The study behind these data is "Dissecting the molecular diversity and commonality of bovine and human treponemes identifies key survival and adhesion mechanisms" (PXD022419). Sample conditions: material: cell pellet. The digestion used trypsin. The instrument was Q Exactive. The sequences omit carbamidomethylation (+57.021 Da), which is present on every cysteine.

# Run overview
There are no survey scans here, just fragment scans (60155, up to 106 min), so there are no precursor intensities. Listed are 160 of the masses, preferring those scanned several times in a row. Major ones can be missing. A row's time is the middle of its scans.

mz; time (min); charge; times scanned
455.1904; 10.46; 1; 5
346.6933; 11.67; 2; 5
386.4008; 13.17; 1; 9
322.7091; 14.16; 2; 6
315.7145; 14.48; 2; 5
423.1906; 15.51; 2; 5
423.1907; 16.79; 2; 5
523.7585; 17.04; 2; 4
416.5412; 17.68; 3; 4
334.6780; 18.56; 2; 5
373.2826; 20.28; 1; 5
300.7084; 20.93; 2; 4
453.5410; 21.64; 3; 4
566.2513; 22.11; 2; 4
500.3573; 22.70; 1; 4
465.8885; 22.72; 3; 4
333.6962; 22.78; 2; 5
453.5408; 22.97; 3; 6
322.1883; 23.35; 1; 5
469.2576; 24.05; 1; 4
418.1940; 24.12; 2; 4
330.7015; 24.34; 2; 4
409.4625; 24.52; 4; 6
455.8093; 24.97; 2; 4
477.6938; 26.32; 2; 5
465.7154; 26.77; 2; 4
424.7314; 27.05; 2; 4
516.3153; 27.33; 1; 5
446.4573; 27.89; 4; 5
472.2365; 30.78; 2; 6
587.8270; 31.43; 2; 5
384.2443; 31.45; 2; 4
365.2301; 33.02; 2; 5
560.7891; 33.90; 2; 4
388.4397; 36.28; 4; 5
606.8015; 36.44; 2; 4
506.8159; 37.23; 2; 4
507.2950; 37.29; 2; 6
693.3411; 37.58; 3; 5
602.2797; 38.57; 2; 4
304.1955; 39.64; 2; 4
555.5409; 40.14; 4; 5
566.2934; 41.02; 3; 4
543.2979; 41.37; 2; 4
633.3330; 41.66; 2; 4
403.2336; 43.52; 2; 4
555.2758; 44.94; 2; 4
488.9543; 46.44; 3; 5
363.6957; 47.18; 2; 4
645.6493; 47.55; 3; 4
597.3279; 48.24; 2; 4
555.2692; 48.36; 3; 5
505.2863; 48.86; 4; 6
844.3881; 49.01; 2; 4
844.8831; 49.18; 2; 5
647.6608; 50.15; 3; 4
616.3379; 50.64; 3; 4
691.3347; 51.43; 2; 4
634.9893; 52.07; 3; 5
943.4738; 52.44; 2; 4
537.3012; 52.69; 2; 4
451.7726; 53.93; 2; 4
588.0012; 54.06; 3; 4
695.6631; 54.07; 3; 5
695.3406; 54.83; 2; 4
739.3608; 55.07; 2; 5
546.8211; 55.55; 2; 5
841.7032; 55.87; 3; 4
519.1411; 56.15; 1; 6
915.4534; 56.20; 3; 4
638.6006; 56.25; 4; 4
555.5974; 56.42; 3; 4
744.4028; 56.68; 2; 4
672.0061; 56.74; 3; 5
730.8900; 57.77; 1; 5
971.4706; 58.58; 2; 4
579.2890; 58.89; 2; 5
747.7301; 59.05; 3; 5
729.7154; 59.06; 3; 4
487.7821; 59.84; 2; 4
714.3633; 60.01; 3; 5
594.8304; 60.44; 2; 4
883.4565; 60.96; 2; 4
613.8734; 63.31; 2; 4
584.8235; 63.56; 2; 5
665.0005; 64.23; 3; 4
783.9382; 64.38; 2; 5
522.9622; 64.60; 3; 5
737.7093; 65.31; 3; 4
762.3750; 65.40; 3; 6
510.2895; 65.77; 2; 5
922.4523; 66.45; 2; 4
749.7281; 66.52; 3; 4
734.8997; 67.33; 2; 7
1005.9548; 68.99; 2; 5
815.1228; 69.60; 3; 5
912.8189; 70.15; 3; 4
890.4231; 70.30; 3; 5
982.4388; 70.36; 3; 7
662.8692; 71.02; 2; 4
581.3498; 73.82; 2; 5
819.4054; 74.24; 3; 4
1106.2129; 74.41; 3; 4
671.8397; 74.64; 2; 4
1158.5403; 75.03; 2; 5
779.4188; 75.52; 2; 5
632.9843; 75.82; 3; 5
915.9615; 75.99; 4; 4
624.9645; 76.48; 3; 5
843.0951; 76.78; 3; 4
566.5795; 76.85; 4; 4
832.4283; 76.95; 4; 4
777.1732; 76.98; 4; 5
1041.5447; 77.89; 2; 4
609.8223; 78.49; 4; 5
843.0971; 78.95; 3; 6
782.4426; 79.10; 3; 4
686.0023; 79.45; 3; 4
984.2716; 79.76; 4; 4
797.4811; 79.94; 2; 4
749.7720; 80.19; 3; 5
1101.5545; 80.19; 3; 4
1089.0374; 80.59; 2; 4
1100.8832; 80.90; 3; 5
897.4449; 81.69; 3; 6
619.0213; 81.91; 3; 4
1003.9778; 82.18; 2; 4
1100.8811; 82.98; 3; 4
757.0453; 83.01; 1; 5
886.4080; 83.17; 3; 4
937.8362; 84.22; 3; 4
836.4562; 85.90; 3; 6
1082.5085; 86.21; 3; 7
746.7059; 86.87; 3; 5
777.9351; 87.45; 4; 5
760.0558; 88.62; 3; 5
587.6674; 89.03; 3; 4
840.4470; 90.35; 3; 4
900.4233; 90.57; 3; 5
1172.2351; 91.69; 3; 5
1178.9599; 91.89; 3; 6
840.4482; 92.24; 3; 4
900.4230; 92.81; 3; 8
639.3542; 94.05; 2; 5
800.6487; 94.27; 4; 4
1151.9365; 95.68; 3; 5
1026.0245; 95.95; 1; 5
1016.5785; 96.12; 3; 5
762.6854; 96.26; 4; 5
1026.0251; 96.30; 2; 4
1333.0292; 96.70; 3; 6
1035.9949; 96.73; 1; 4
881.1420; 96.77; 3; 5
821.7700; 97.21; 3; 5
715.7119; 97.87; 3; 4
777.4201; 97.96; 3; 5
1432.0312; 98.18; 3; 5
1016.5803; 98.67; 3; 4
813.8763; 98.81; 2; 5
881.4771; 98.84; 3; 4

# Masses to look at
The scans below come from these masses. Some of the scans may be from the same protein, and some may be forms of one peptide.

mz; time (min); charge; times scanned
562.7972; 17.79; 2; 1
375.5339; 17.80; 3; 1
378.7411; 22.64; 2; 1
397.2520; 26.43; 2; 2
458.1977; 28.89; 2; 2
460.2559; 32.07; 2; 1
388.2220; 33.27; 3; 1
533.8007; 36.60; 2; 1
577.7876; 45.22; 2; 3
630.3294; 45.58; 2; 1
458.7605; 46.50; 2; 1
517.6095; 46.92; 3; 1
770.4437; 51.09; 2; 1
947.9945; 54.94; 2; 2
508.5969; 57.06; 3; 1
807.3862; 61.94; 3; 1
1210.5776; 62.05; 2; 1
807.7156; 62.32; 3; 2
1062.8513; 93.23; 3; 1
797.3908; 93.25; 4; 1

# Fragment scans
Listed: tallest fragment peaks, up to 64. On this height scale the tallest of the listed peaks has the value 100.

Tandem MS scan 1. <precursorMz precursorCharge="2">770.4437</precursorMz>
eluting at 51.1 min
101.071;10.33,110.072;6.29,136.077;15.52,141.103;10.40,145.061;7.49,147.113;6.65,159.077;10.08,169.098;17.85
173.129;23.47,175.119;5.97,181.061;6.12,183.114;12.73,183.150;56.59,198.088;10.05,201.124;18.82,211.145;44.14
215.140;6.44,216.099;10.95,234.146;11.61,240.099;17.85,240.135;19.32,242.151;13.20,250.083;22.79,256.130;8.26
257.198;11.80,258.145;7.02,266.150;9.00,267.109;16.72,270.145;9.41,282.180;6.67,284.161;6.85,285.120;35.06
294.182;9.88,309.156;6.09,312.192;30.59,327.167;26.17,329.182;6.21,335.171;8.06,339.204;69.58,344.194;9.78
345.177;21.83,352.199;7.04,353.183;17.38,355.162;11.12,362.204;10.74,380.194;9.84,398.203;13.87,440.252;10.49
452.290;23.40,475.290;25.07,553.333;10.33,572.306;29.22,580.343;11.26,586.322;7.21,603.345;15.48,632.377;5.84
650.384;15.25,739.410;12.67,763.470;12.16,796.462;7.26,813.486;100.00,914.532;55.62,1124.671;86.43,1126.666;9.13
Peak assignments: 101.071 imm(Q), 145.061 b2, 147.113 y1, 234.146 y2, 240.135 b3-H2O, 256.130 internal-SAP, 258.145 b3, 282.180 internal-API, 294.182 internal-PIT-H2O, 312.192 internal-PIT, 327.167 b4-H2O, 329.182 internal-IQS, 339.204 internal-PLQ, 344.194 y3-H2O, 345.177 b4, 362.204 y3, 398.203 b5-H2O, 440.252 internal-TPLQ, 452.290 internal-PLQI, 475.290 y4, 580.343 internal-PLQIQ, 586.322 y5-NH3, 603.345 y5, 650.384 internal-PITPLQ, 796.462 y7-NH3, 813.486 y7, 914.532 y8, 1124.671 y10
Call: GSISAPITPLQIQSK
Est. probability: 99%

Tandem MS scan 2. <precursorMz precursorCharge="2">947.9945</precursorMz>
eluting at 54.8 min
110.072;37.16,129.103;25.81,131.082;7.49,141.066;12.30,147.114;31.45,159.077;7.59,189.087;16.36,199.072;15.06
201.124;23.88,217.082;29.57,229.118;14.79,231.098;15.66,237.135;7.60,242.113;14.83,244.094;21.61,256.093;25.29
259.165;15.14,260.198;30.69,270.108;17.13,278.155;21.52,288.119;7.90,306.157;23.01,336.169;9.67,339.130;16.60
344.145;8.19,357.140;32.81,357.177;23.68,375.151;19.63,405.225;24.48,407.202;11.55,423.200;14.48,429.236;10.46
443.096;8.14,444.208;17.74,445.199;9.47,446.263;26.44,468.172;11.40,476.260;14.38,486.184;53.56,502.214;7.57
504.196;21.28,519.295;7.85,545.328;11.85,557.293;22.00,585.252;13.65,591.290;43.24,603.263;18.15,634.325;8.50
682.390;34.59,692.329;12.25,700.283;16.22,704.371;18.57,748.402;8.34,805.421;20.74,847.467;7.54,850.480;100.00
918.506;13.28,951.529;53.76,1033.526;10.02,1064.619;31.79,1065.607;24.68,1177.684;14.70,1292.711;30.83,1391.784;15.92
Peak assignments: 110.072 imm(H), 129.103 y1-H2O, 131.082 internal-TG-CO, 141.066 internal-TG-H2O, 147.114 y1, 159.077 internal-TG, 189.087 a2, 199.072 b2-H2O, 201.124 internal-EV-CO, 217.082 b2, 229.118 internal-EV, 231.098 internal-TE, 237.135 internal-HV, 256.093 b3-H2O, 260.198 y2, 270.108 internal-GTE-H2O, 288.119 internal-GTE, 306.157 internal-PAH, 344.145 internal-EVD, 357.140 b4-H2O, 375.151 b4, 405.225 internal-PAHV, 407.202 internal-TPAH, 423.200 internal-HVAD, 429.236 y4-NH3, 446.263 y4, 476.260 y9²⁺, 486.184 b5-H2O, 504.196 b5, 545.328 y5, 585.252 b6-H2O, 591.290 internal-PAHVAD, 603.263 b6, 682.390 y6, 700.283 b7-H2O, 850.480 y8, 951.529 y9, 1064.619 y10, 1177.684 y11, 1292.711 y12, 1391.784 y13
Call: DTGTEVDILTPAHVADIK
Est. probability: 99%

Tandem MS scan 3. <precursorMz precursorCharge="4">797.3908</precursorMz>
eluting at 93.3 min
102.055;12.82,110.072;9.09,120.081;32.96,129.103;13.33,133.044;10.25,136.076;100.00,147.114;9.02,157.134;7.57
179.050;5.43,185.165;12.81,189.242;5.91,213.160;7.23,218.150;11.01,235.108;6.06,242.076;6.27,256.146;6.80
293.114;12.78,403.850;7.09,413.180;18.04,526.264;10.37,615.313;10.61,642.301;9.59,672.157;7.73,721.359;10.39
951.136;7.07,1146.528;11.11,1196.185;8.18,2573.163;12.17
Peak assignments: 102.055 imm(E), 110.072 imm(H), 120.081 imm(F), 129.103 y1-H2O, 133.044 imm(C(cam)), 136.076 imm(Y), 147.114 y1, 185.165 a2, 213.160 b2, 218.150 y2, 235.108 internal-AY, 293.114 internal-YE, 413.180 internal-PWE, 526.264 internal-PWEI, 615.313 y5, 642.301 y13²⁺, 1146.528 y12
Call: IVCPWEIYEALAEMVVHGSASGTAYSFAK
Est. probability: 60%
Close rivals: something else (40%)

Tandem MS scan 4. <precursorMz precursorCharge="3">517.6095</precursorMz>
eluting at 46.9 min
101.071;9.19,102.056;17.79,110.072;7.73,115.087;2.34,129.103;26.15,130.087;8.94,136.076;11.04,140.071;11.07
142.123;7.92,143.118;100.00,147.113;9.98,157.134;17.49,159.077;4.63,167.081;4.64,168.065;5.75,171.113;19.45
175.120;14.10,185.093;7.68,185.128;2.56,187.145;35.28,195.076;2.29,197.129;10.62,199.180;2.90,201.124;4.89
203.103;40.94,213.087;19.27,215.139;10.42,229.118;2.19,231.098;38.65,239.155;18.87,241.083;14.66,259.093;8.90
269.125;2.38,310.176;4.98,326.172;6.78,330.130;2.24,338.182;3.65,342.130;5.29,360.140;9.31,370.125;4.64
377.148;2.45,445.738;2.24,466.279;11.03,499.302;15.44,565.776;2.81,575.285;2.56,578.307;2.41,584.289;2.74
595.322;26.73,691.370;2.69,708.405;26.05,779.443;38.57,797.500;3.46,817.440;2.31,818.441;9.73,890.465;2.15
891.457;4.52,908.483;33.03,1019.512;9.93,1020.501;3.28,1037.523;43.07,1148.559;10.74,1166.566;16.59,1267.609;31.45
Peak assignments: 102.056 imm(E), 129.103 y1-H2O, 130.087 y1-NH3, 136.076 imm(Y), 143.118 a2, 147.113 y1, 157.134 internal-AL-CO, 171.113 b2, 185.128 internal-AL, 187.145 internal-IT-CO, 197.129 internal-IT-H2O, 203.103 internal-TE-CO, 213.087 internal-TE-H2O, 215.139 internal-IT, 231.098 internal-TE, 241.083 internal-EE-H2O, 259.093 internal-EE, 310.176 y2, 330.130 internal-EEA, 342.130 internal-TEE-H2O, 360.140 internal-TEE, 445.738 y7-H2O²⁺, 466.279 y3, 575.285 y9-NH3²⁺, 595.322 y4, 691.370 y5-NH3, 708.405 y5, 779.443 y6, 890.465 y7-H2O, 891.457 y7-NH3, 908.483 y7, 1019.512 y8-H2O, 1020.501 y8-NH3, 1037.523 y8, 1148.559 y9-H2O, 1166.566 y9, 1267.609 y10
Call: GLITEEEALERYK
Est. probability: 99%

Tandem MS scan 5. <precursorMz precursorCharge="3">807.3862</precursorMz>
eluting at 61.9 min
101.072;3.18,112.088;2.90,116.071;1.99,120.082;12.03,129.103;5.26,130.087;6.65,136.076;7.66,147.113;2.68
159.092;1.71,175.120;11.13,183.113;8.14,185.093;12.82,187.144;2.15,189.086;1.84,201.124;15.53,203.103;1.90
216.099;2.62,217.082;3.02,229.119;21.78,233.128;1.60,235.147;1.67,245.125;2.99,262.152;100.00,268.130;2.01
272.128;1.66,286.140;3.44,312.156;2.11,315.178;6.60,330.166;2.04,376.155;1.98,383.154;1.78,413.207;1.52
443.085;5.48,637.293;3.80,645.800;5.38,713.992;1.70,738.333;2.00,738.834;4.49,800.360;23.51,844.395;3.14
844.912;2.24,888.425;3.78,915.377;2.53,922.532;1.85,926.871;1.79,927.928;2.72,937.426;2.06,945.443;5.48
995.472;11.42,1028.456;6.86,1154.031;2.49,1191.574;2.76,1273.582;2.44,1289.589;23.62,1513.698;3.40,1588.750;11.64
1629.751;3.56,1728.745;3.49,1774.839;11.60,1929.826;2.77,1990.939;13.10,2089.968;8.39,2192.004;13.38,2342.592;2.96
Peak assignments: 112.088 imm(R-NH3), 120.082 imm(F), 136.076 imm(Y), 175.120 y1, 185.093 internal-TT-H2O, 189.086 internal-DT-CO, 201.124 a2, 203.103 internal-TT, 216.099 internal-TN, 217.082 internal-DT, 229.119 b2, 245.125 y2-NH3, 262.152 y2, 312.156 b3-H2O, 330.166 b3, 413.207 b4-H2O, 637.293 y5, 738.333 y12²⁺, 800.360 y6, 844.395 y14²⁺, 915.377 y7, 995.472 y17²⁺, 1154.031 y20²⁺, 1289.589 y10, 1588.750 y13, 1774.839 y15, 2192.004 y19
Call: IDTTTNSVIADAFRDYPYDSR
Est. probability: 99%

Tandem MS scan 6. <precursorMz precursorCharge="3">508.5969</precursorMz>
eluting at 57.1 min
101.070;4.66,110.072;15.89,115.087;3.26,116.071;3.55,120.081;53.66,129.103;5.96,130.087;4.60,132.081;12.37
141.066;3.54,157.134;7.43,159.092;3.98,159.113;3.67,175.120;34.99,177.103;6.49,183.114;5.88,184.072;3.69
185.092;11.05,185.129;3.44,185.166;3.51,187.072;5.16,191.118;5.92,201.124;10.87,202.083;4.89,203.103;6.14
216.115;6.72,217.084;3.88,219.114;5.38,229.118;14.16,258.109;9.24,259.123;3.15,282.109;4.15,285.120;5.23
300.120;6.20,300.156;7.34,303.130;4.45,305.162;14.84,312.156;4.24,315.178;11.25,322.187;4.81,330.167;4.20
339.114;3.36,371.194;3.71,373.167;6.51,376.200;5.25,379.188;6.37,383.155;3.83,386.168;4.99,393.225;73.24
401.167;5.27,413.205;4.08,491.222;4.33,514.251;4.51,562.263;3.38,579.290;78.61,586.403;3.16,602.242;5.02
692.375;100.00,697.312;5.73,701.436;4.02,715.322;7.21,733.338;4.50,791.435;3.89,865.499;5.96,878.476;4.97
Compared with scan 5, the neutral mass is about 896.37 Da lighter. Recurring here: scan 5's b2, b3 and y1. Moved by the same mass: scan 5's y10 to 393.225 (y3 here), y13 to 692.375 (y6 here), y15 to 878.476 (y8 here).
Peak assignments: 120.081 imm(F), 157.134 internal-IA-CO, 175.120 y1, 184.072 internal-NS-H2O, 185.092 internal-TT-H2O, 185.129 internal-IA, 187.072 internal-AD, 191.118 internal-AF-CO, 201.124 a2, 202.083 internal-NS, 203.103 internal-TT, 217.084 internal-DT, 219.114 internal-AF, 229.118 b2, 258.109 internal-ADA, 285.120 internal-TNS-H2O, 300.156 internal-IAD, 303.130 internal-TNS, 305.162 y2-NH3, 312.156 b3-H2O, 322.187 y2, 330.167 b3, 371.194 internal-IADA, 376.200 y3-NH3, 393.225 y3, 413.205 b4-H2O, 491.222 y4-NH3, 514.251 b5-H2O, 562.263 y5-NH3, 579.290 y5, 692.375 y6, 715.322 b7-H2O, 733.338 b7, 791.435 y7, 878.476 y8
Call: IDTTTNSVIADAFR
Est. probability: 99%

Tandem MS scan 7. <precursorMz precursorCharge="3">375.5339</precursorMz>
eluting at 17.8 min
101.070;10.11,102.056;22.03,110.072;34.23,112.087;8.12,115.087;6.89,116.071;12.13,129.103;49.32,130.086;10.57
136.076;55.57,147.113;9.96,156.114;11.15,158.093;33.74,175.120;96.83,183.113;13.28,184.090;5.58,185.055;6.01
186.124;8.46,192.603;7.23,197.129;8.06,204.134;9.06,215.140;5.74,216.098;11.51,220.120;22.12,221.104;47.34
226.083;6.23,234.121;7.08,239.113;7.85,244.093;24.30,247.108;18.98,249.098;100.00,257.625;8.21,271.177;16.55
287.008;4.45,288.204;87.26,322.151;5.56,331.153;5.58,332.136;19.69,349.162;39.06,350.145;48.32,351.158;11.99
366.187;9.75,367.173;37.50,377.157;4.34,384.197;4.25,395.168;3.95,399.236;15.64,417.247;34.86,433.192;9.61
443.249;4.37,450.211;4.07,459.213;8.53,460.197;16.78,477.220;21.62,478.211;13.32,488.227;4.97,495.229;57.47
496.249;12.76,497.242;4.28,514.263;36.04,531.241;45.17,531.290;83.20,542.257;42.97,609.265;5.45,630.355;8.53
Peak assignments: 101.070 a1, 102.056 imm(E), 110.072 imm(H), 112.087 imm(R-NH3), 158.093 y1-NH3, 175.120 y1, 184.090 b3²⁺, 216.098 internal-NE-CO, 226.083 internal-NE-H2O, 239.113 b4-H2O²⁺, 244.093 internal-NE, 249.098 b2-NH3, 271.177 y2-NH3, 288.204 y2, 349.162 b3-H2O, 350.145 b3-NH3, 367.173 b3, 399.236 y3-H2O, 417.247 y3, 477.220 b4-H2O, 495.229 b4, 514.263 y4-NH3, 531.290 y4, 630.355 y5
Call: QHTQVNELR
Est. probability: 99%

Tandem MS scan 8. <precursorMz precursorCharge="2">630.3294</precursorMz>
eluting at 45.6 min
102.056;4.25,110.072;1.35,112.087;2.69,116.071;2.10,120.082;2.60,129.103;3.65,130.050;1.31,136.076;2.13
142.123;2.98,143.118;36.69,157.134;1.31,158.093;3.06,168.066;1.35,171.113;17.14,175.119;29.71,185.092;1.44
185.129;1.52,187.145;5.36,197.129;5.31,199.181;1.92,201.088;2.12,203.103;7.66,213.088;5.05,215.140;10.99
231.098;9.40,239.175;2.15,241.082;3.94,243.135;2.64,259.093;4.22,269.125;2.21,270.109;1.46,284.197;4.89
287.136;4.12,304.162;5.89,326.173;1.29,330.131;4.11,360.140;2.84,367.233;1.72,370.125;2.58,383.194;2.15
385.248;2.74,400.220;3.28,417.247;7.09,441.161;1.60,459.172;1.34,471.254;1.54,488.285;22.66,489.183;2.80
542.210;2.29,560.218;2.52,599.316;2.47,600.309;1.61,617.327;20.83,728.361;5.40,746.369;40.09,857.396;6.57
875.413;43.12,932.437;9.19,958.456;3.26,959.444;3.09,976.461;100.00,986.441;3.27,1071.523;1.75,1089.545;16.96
Relative to scan 4, the neutral mass is about 291.16 Da lighter. Recurring here: scan 4's b2. Shifted by that mass: that scan's y3 to 175.119 (y1 here), y4 to 304.162 (y2 here), y5 to 417.247 (y3 here), y6 to 488.285 (y4 here), y7 to 617.327 (y5 here).
Peak assignments: 102.056 imm(E), 112.087 imm(R-NH3), 143.118 a2, 157.134 internal-AL-CO, 158.093 y1-NH3, 171.113 b2, 175.119 y1, 185.129 internal-AL, 187.145 internal-IT-CO, 197.129 internal-IT-H2O, 201.088 internal-EA, 203.103 internal-TE-CO, 213.088 internal-TE-H2O, 215.140 internal-IT, 231.098 internal-TE, 241.082 internal-EE-H2O, 243.135 internal-LE, 259.093 internal-EE, 284.197 b3, 287.136 y2-NH3, 304.162 y2, 330.131 internal-EEA, 360.140 internal-TEE, 367.233 b4-H2O, 385.248 b4, 400.220 y3-NH3, 417.247 y3, 459.172 internal-EEEA, 471.254 y4-NH3, 488.285 y4, 489.183 internal-TEEE, 599.316 y5-H2O, 617.327 y5, 728.361 y6-H2O, 746.369 y6, 857.396 y7-H2O, 875.413 y7, 958.456 y8-H2O, 976.461 y8, 1089.545 y9
Call: GLITEEEALER
Est. probability: 99%

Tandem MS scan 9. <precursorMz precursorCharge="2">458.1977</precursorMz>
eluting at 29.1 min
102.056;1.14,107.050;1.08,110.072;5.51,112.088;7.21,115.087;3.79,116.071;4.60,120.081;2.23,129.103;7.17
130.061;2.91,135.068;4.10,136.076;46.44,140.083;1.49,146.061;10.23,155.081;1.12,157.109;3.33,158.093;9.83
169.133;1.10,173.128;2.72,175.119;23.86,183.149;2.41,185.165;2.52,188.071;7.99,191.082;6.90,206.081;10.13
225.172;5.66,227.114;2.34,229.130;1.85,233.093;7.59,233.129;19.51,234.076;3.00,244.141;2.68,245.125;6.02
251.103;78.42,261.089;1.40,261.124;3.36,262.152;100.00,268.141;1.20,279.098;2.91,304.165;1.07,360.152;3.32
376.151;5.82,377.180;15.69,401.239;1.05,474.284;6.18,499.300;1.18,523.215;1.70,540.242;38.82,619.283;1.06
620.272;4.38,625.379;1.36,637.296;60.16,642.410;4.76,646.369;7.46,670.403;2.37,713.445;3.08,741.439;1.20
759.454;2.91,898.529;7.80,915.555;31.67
Compared with scan 5, the neutral mass is about 1504.76 Da lighter. Shared peaks include scan 5's y1, y2 and y5.
Peak assignments: 112.088 imm(R-NH3), 136.076 imm(Y), 157.109 y1-H2O, 158.093 y1-NH3, 175.119 y1, 233.129 internal-YP-CO, 244.141 y2-H2O, 245.125 y2-NH3, 251.103 a2, 261.089 b2-H2O, 261.124 internal-YP, 262.152 y2, 279.098 b2, 360.152 y3-NH3, 376.151 b3, 377.180 y3, 523.215 y4-NH3, 540.242 y4, 619.283 y5-H2O, 620.272 y5-NH3, 637.296 y5
Call: DYPYDSR
Est. probability: 99%
Likely interfering peptide: RIFGPVAR (2+, m/z 458.28): 474.284 b4, 499.300 y5, 646.369 y6, 670.403 b6, 741.439 b7, 759.454 y7

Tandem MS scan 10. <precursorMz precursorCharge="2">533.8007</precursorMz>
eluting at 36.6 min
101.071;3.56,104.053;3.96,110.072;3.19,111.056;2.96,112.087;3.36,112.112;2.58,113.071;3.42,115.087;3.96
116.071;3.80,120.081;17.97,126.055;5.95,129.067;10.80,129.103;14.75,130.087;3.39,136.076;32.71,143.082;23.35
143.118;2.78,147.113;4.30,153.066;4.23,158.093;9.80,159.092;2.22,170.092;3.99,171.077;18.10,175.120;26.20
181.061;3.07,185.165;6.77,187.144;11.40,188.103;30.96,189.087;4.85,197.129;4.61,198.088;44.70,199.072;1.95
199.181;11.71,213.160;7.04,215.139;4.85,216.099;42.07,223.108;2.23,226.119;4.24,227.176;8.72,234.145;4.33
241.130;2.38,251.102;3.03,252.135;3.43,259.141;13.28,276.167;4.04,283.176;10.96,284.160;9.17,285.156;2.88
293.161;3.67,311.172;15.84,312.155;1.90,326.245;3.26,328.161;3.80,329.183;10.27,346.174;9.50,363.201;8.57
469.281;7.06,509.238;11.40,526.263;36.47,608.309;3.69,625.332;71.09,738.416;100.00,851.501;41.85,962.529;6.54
Peak assignments: 112.087 imm(R-NH3), 136.076 imm(Y), 158.093 y1-NH3, 171.077 internal-ST-H2O, 175.120 y1, 185.165 internal-IV-CO, 187.144 internal-TI-CO, 188.103 a2, 189.087 internal-ST, 197.129 internal-TI-H2O, 198.088 b2-H2O, 199.072 b2-NH3, 199.181 internal-II-CO, 213.160 internal-IV, 215.139 internal-TI, 216.099 b2, 223.108 internal-YS-CO, 227.176 internal-II, 251.102 internal-YS, 259.141 y2-NH3, 276.167 y2, 311.172 b3-H2O, 312.155 b3-NH3, 326.245 internal-IIV, 329.183 b3, 346.174 y3-NH3, 363.201 y3, 509.238 y4-NH3, 526.263 y4, 608.309 y5-NH3, 625.332 y5, 738.416 y6, 851.501 y7
Call: NTIIVYSTR
Est. probability: 99%

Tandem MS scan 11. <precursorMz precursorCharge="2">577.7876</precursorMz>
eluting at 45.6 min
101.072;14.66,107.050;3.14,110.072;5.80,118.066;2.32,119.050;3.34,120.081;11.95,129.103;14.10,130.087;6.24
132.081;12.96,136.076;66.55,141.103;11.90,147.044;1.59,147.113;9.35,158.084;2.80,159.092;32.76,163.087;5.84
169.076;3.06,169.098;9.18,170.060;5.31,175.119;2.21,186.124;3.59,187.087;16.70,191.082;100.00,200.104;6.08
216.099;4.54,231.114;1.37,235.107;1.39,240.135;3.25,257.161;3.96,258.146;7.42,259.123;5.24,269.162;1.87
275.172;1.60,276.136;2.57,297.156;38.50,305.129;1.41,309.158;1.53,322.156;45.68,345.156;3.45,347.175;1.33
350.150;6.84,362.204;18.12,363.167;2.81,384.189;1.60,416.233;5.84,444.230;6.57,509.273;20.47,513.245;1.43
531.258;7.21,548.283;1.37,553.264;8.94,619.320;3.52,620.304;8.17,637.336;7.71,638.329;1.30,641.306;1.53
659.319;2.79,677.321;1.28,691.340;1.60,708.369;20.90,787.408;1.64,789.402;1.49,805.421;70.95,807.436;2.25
Peak assignments: 101.072 imm(Q), 120.081 imm(F), 129.103 y1-H2O, 130.087 y1-NH3, 136.076 imm(Y), 141.103 internal-PA-CO, 147.113 y1, 159.092 imm(W), 169.098 internal-PA, 200.104 internal-AQ, 216.099 internal-SQ, 235.107 internal-FS, 257.161 y2-H2O, 258.146 y2-NH3, 275.172 y2, 276.136 internal-QF, 297.156 internal-PAQ, 322.156 a2, 345.156 internal-QFS-H2O, 347.175 internal-AQF, 350.150 b2, 362.204 y3, 363.167 internal-QFS, 509.273 y4, 531.258 internal-PAQFS, 619.320 y5-H2O, 620.304 y5-NH3, 637.336 y5, 659.319 internal-PAQFSQ, 691.340 y6-NH3, 708.369 y6, 787.408 y7-H2O, 805.421 y7
Call: YWPAQFSQK
Est. probability: 99%

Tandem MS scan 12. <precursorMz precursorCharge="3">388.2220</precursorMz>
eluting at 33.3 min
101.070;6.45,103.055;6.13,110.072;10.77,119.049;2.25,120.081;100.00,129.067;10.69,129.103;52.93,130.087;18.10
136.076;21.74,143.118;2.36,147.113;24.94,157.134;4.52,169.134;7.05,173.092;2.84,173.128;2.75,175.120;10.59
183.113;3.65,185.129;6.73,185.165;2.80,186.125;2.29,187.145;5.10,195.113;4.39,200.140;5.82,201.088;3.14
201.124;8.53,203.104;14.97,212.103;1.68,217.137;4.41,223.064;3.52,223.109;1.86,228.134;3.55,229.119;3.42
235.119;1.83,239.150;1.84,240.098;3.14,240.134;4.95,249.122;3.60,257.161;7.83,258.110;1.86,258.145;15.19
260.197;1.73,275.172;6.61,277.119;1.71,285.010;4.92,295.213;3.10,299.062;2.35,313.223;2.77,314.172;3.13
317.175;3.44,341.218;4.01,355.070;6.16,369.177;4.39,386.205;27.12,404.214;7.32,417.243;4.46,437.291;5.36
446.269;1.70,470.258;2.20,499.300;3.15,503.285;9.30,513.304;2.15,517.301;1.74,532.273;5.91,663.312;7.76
Peak assignments: 101.070 imm(Q), 120.081 imm(F), 129.103 y1-H2O, 130.087 y1-NH3, 147.113 y1, 157.134 internal-LA-CO, 173.092 internal-AE-CO, 183.113 b2-NH3, 185.129 internal-LA, 200.140 b2, 201.088 internal-AE, 201.124 internal-VE-CO, 229.119 internal-VE, 240.098 internal-EQ-H2O, 249.122 internal-EF-CO, 257.161 y2-H2O, 258.110 internal-EQ, 258.145 y2-NH3, 275.172 y2, 277.119 internal-EF, 295.213 b3-H2O, 313.223 b3, 314.172 internal-LAE, 386.205 y3-H2O, 404.214 y3, 503.285 y4, 513.304 b5
Call: AKLAEFVEQK
Est. probability: 99%

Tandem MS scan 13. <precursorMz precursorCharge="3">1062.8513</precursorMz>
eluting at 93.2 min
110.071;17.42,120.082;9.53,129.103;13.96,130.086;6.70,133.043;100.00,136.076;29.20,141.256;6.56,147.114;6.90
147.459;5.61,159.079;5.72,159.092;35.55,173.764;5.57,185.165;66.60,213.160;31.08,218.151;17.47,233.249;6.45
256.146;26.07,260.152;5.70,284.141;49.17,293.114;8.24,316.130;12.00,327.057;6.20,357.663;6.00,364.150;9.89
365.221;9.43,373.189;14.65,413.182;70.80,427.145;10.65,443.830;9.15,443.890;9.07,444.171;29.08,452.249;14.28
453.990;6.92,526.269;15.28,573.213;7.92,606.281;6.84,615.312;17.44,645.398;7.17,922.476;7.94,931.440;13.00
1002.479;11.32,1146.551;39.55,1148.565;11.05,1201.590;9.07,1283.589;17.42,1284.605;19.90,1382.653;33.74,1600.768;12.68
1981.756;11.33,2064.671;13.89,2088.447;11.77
Peak assignments: 110.071 imm(H), 120.082 imm(F), 129.103 y1-H2O, 130.086 y1-NH3, 133.043 imm(C(cam)), 136.076 imm(Y), 147.114 y1, 159.092 imm(W), 185.165 a2, 213.160 b2, 218.151 y2, 256.146 internal-PW-CO, 284.141 internal-PW, 293.114 internal-YE, 316.130 internal-WE, 364.150 internal-YEA, 365.221 y3, 373.189 b3, 413.182 internal-PWE, 444.171 internal-CPW, 452.249 y4, 573.213 internal-CPWE, 615.312 y5, 931.440 y9, 1002.479 y10, 1146.551 y12, 1201.590 y23²⁺, 1283.589 y13, 1382.653 y14
Call: IVCPWEIYEALAEMVVHGSASGTAYSFAK
Est. probability: 90%

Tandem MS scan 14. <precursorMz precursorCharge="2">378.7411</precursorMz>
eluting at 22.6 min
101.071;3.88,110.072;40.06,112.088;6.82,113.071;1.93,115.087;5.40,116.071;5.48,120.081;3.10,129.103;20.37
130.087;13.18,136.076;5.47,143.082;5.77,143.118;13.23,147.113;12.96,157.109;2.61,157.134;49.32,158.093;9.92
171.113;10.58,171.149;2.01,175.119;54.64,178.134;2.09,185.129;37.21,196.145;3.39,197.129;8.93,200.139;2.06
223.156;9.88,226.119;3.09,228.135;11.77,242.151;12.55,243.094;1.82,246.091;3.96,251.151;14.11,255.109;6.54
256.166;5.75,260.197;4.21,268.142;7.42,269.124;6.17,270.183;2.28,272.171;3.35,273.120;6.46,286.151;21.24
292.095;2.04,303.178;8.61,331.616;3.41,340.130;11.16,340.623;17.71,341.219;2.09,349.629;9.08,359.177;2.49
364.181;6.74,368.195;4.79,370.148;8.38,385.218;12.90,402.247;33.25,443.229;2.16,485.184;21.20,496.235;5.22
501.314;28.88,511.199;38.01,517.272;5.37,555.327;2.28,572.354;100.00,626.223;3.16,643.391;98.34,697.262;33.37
Peak assignments: 101.071 imm(Q), 112.088 imm(R-NH3), 115.087 internal-AA-CO, 143.082 internal-AA, 143.118 internal-AV-CO, 157.109 y1-H2O, 157.134 a2, 158.093 y1-NH3, 171.113 internal-AV, 175.119 y1, 185.129 b2, 200.139 internal-VQ-CO, 228.135 internal-VQ, 242.151 internal-AAV, 256.166 b3, 270.183 internal-AVV, 286.151 y2-NH3, 303.178 y2, 341.219 internal-AAVV, 385.218 y3-NH3, 402.247 y3, 501.314 y4, 555.327 y5-NH3, 572.354 y5, 643.391 y6
Call: IAAVVQR
Est. probability: 99%

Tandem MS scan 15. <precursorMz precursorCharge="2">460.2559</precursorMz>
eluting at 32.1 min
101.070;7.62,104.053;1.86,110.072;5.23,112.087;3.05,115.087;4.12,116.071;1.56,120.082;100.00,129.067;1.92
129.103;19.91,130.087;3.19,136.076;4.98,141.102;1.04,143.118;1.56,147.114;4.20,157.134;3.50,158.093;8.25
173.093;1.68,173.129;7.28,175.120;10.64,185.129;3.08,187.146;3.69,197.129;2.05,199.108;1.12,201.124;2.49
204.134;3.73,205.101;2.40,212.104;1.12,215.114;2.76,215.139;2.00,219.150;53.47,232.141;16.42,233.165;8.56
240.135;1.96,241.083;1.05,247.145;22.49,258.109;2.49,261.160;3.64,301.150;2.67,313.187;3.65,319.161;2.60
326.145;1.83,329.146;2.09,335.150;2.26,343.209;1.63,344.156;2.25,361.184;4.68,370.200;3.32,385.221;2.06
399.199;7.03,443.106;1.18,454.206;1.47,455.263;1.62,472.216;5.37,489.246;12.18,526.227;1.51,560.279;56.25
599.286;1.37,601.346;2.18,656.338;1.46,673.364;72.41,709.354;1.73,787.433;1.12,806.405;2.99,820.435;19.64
Peak assignments: 101.070 imm(Q), 112.087 imm(R-NH3), 120.082 imm(F), 157.134 internal-LA-CO, 158.093 y1-NH3, 175.120 y1, 185.129 internal-LA, 215.114 y2-NH3, 219.150 a2, 232.141 y2, 233.165 internal-FL-CO, 247.145 b2, 258.109 internal-QE, 261.160 internal-FL, 313.187 internal-LAQ, 329.146 internal-AQE, 344.156 y3-NH3, 361.184 y3, 472.216 y4-NH3, 489.246 y4, 560.279 y5, 656.338 y6-NH3, 673.364 y6, 820.435 y7
Call: VFLAQEGR
Est. probability: 99%

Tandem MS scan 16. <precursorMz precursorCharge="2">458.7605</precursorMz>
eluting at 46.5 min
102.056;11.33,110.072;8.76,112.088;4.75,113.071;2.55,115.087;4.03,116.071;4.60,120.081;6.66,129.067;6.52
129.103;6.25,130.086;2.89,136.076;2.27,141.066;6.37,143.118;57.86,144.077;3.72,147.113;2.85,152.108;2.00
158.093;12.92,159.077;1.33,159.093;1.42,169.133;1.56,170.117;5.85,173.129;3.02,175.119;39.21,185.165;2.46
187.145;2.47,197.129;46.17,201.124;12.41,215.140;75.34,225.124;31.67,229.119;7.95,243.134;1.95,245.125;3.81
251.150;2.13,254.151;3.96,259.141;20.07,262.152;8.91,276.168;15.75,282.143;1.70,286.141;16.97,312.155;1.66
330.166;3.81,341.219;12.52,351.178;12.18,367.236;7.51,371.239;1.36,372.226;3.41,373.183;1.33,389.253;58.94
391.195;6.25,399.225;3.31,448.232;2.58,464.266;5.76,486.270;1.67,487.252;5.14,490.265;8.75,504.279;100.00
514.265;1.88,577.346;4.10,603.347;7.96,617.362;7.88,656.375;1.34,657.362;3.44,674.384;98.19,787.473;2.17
Peak assignments: 102.056 a1, 112.088 imm(R-NH3), 158.093 y1-NH3, 175.119 y1, 201.124 internal-ID-CO, 215.140 a2, 225.124 b2-H2O, 229.119 internal-ID, 243.134 b2, 259.141 y2-NH3, 276.168 y2, 282.143 b3-H2O, 286.141 internal-GID, 312.155 internal-DLT-H2O, 330.166 internal-DLT, 371.239 y3-H2O, 372.226 y3-NH3, 389.253 y3, 399.225 internal-LGID, 486.270 y4-H2O, 487.252 y4-NH3, 504.279 y4, 617.362 y5, 656.375 y6-H2O, 657.362 y6-NH3, 674.384 y6, 787.473 y7
Call: ELGIDLTR
Est. probability: 99%
Likely interfering peptide: VNHILPVLVESR (3+, m/z 459.28): 262.152 y2, 351.178 b3, 391.195 y3, 464.266 b4, 490.265 y4, 577.346 b5, 603.347 y5

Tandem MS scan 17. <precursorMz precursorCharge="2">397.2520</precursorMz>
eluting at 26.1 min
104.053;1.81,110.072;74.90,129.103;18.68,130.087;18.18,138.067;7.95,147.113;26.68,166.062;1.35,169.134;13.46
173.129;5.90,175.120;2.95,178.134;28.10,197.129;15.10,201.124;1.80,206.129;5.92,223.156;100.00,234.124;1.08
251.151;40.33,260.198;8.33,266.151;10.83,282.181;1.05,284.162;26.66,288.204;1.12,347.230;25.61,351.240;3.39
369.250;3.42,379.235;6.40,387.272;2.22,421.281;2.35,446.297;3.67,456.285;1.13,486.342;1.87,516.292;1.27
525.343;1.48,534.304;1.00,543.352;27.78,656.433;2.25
Peak assignments: 110.072 imm(H), 129.103 y1-H2O, 130.087 y1-NH3, 147.113 y1, 169.134 internal-PV-CO, 173.129 internal-SL-CO, 197.129 internal-PV, 201.124 internal-SL, 223.156 a2, 251.151 b2, 260.198 y2, 266.151 internal-PVS-H2O, 284.162 internal-PVS, 347.230 y3, 446.297 y4, 516.292 b5-H2O, 525.343 y5-H2O, 534.304 b5, 543.352 y5, 656.433 y6
Call: HIPVSLK
Est. probability: 99%

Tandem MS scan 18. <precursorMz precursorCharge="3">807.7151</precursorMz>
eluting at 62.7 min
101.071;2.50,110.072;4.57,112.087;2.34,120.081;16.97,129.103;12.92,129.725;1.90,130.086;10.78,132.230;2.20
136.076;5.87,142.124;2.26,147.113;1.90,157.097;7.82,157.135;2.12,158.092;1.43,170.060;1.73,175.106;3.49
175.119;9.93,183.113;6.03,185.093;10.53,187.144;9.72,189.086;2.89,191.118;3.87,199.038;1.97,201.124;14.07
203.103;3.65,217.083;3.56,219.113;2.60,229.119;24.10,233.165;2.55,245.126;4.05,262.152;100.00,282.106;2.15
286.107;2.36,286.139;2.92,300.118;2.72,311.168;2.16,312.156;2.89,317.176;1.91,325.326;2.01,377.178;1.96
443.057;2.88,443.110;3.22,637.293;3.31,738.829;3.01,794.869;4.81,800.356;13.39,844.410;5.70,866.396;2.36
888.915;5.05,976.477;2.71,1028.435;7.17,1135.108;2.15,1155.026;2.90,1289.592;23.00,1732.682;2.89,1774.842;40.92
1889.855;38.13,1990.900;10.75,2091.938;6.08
Against scan 5, this peptide measures about 0.99 Da heavier. The peaks in common include scan 5's b2, y1, y2, y5, y6, y10, y14²⁺ and y15.
Peak assignments: 112.087 imm(R-NH3), 120.081 imm(F), 136.076 imm(Y), 158.092 y1-NH3, 175.106 internal-TT-CO, 175.119 y1, 185.093 internal-TT-H2O, 189.086 internal-DT-CO, 191.118 internal-AF-CO, 201.124 a2, 203.103 internal-TT, 217.083 internal-DT, 219.113 internal-AF, 229.119 b2, 245.126 y2-NH3, 262.152 y2, 312.156 b3-H2O, 377.178 y3, 637.293 y5, 794.869 y13²⁺, 800.356 y6, 844.410 y14²⁺, 1289.592 y10, 1774.842 y15, 1889.855 y16, 1990.900 y17
Call: IDTTTN[+0.9840]SVIADAFRDYPYDSR
Est. probability: 90%

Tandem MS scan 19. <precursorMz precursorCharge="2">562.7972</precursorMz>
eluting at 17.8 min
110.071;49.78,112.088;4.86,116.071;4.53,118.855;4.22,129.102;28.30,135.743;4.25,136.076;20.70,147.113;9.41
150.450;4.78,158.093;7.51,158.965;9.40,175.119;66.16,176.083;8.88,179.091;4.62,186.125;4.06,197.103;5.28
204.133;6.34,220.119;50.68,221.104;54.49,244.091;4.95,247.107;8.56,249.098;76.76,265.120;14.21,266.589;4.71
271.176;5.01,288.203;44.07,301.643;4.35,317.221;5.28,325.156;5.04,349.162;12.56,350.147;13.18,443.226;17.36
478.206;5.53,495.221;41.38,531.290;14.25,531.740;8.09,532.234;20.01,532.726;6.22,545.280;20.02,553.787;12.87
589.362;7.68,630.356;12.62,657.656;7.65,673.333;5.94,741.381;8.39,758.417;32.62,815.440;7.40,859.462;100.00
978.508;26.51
The same neutral mass as scan 7, in a different charge state and at about the same time. The peaks in common include scan 7's y1, y2, y4 and y5.
Peak assignments: 110.071 imm(H), 112.088 imm(R-NH3), 158.093 y1-NH3, 175.119 y1, 244.091 internal-NE, 249.098 b2-NH3, 271.176 y2-NH3, 288.203 y2, 349.162 b3-H2O, 350.147 b3-NH3, 443.226 internal-TQVN, 478.206 b4-NH3, 531.290 y4, 553.787 precursor-H2O²⁺, 630.356 y5, 741.381 y6-NH3, 758.417 y6, 859.462 y7, 978.508 y8-H2O
Call: QHTQVNELR
Est. probability: 99%

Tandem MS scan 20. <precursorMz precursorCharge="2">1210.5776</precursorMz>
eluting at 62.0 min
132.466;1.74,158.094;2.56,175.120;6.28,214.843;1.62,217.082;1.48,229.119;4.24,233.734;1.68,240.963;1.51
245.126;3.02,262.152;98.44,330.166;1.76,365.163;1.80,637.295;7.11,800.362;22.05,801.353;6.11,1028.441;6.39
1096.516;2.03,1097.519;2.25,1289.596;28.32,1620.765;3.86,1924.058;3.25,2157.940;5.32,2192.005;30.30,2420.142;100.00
The same neutral mass as scan 5, in a different charge state and at about the same time. The peaks in common include scan 5's b2, b3, y1, y2, y5, y6, y10 and y19.
Peak assignments: 158.094 y1-NH3, 175.120 y1, 217.082 internal-DT, 229.119 b2, 245.126 y2-NH3, 262.152 y2, 330.166 b3, 637.295 y5, 800.362 y6, 1096.516 y19²⁺, 1289.596 y10, 2192.005 y19, 2420.142 precursor
Call: IDTTTNSVIADAFRDYPYDSR
Est. probability: 90%

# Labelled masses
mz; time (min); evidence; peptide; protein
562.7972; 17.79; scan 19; QHTQVNELR; MBL fold metallo-hydrolase (A0A0B7GRV1)
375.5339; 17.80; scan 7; QHTQVNELR; MBL fold metallo-hydrolase (A0A0B7GRV1)
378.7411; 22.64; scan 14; IAAVVQR; MBL fold metallo-hydrolase (A0A0B7GRV1)
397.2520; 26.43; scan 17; HIPVSLK; Solute-binding protein family 5 domain-containing protein (A0A0B7GZT4)
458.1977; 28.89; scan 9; DYPYDSR; Solute-binding protein family 5 domain-containing protein (A0A0B7GZT4)
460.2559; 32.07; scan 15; VFLAQEGR; MBL fold metallo-hydrolase (A0A0B7GRV1)
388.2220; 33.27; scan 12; AKLAEFVEQK; Solute-binding protein family 5 domain-containing protein (A0A0B7GZT4)
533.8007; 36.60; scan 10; NTIIVYSTR; MBL fold metallo-hydrolase (A0A0B7GRV1)
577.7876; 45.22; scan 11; YWPAQFSQK; Solute-binding protein family 5 domain-containing protein (A0A0B7GZT4)
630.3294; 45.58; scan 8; GLITEEEALER; Solute-binding protein family 5 domain-containing protein (A0A0B7GZT4)
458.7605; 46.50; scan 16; ELGIDLTR; MBL fold metallo-hydrolase (A0A0B7GRV1)
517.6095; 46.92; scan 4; GLITEEEALERYK; Solute-binding protein family 5 domain-containing protein (A0A0B7GZT4)
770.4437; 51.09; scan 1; GSISAPITPLQIQSK; MBL fold metallo-hydrolase (A0A0B7GRV1)
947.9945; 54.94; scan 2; DTGTEVDILTPAHVADIK; Solute-binding protein family 5 domain-containing protein (A0A0B7GZT4)
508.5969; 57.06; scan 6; IDTTTNSVIADAFR; Solute-binding protein family 5 domain-containing protein (A0A0B7GZT4)
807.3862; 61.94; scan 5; IDTTTNSVIADAFRDYPYDSR; Solute-binding protein family 5 domain-containing protein (A0A0B7GZT4)
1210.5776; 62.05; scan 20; IDTTTNSVIADAFRDYPYDSR; Solute-binding protein family 5 domain-containing protein (A0A0B7GZT4)
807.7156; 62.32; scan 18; IDTTTN[+0.9840]SVIADAFRDYPYDSR; Solute-binding protein family 5 domain-containing protein (A0A0B7GZT4)
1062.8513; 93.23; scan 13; IVCPWEIYEALAEMVVHGSASGTAYSFAK; Solute-binding protein family 5 domain-containing protein (A0A0B7GZT4)
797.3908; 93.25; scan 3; IVCPWEIYEALAEMVVHGSASGTAYSFAK (uncertain); Solute-binding protein family 5 domain-containing protein (A0A0B7GZT4), if the peptide is right

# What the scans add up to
- Scans 1, 7, 10, 14, 15, 16 and 19: 6 peptides of MBL fold metallo-hydrolase (FUT82_13275, A0A0B7GRV1, Treponema phagedenis). These scans cover residues 10-31, 85-92, 129-137 and 302-318 of its 322 residues.
- Scans 2, 4, 5, 6, 8, 9, 11, 12, 13, 17, 18 and 20: 10 peptides of Solute-binding protein family 5 domain-containing protein (TPHV1_70020, A0A0B7GZT4, Treponema phagedenis). These scans cover residues 621-697 and 721-750 of its 860 residues. Scan 3 may belong here too.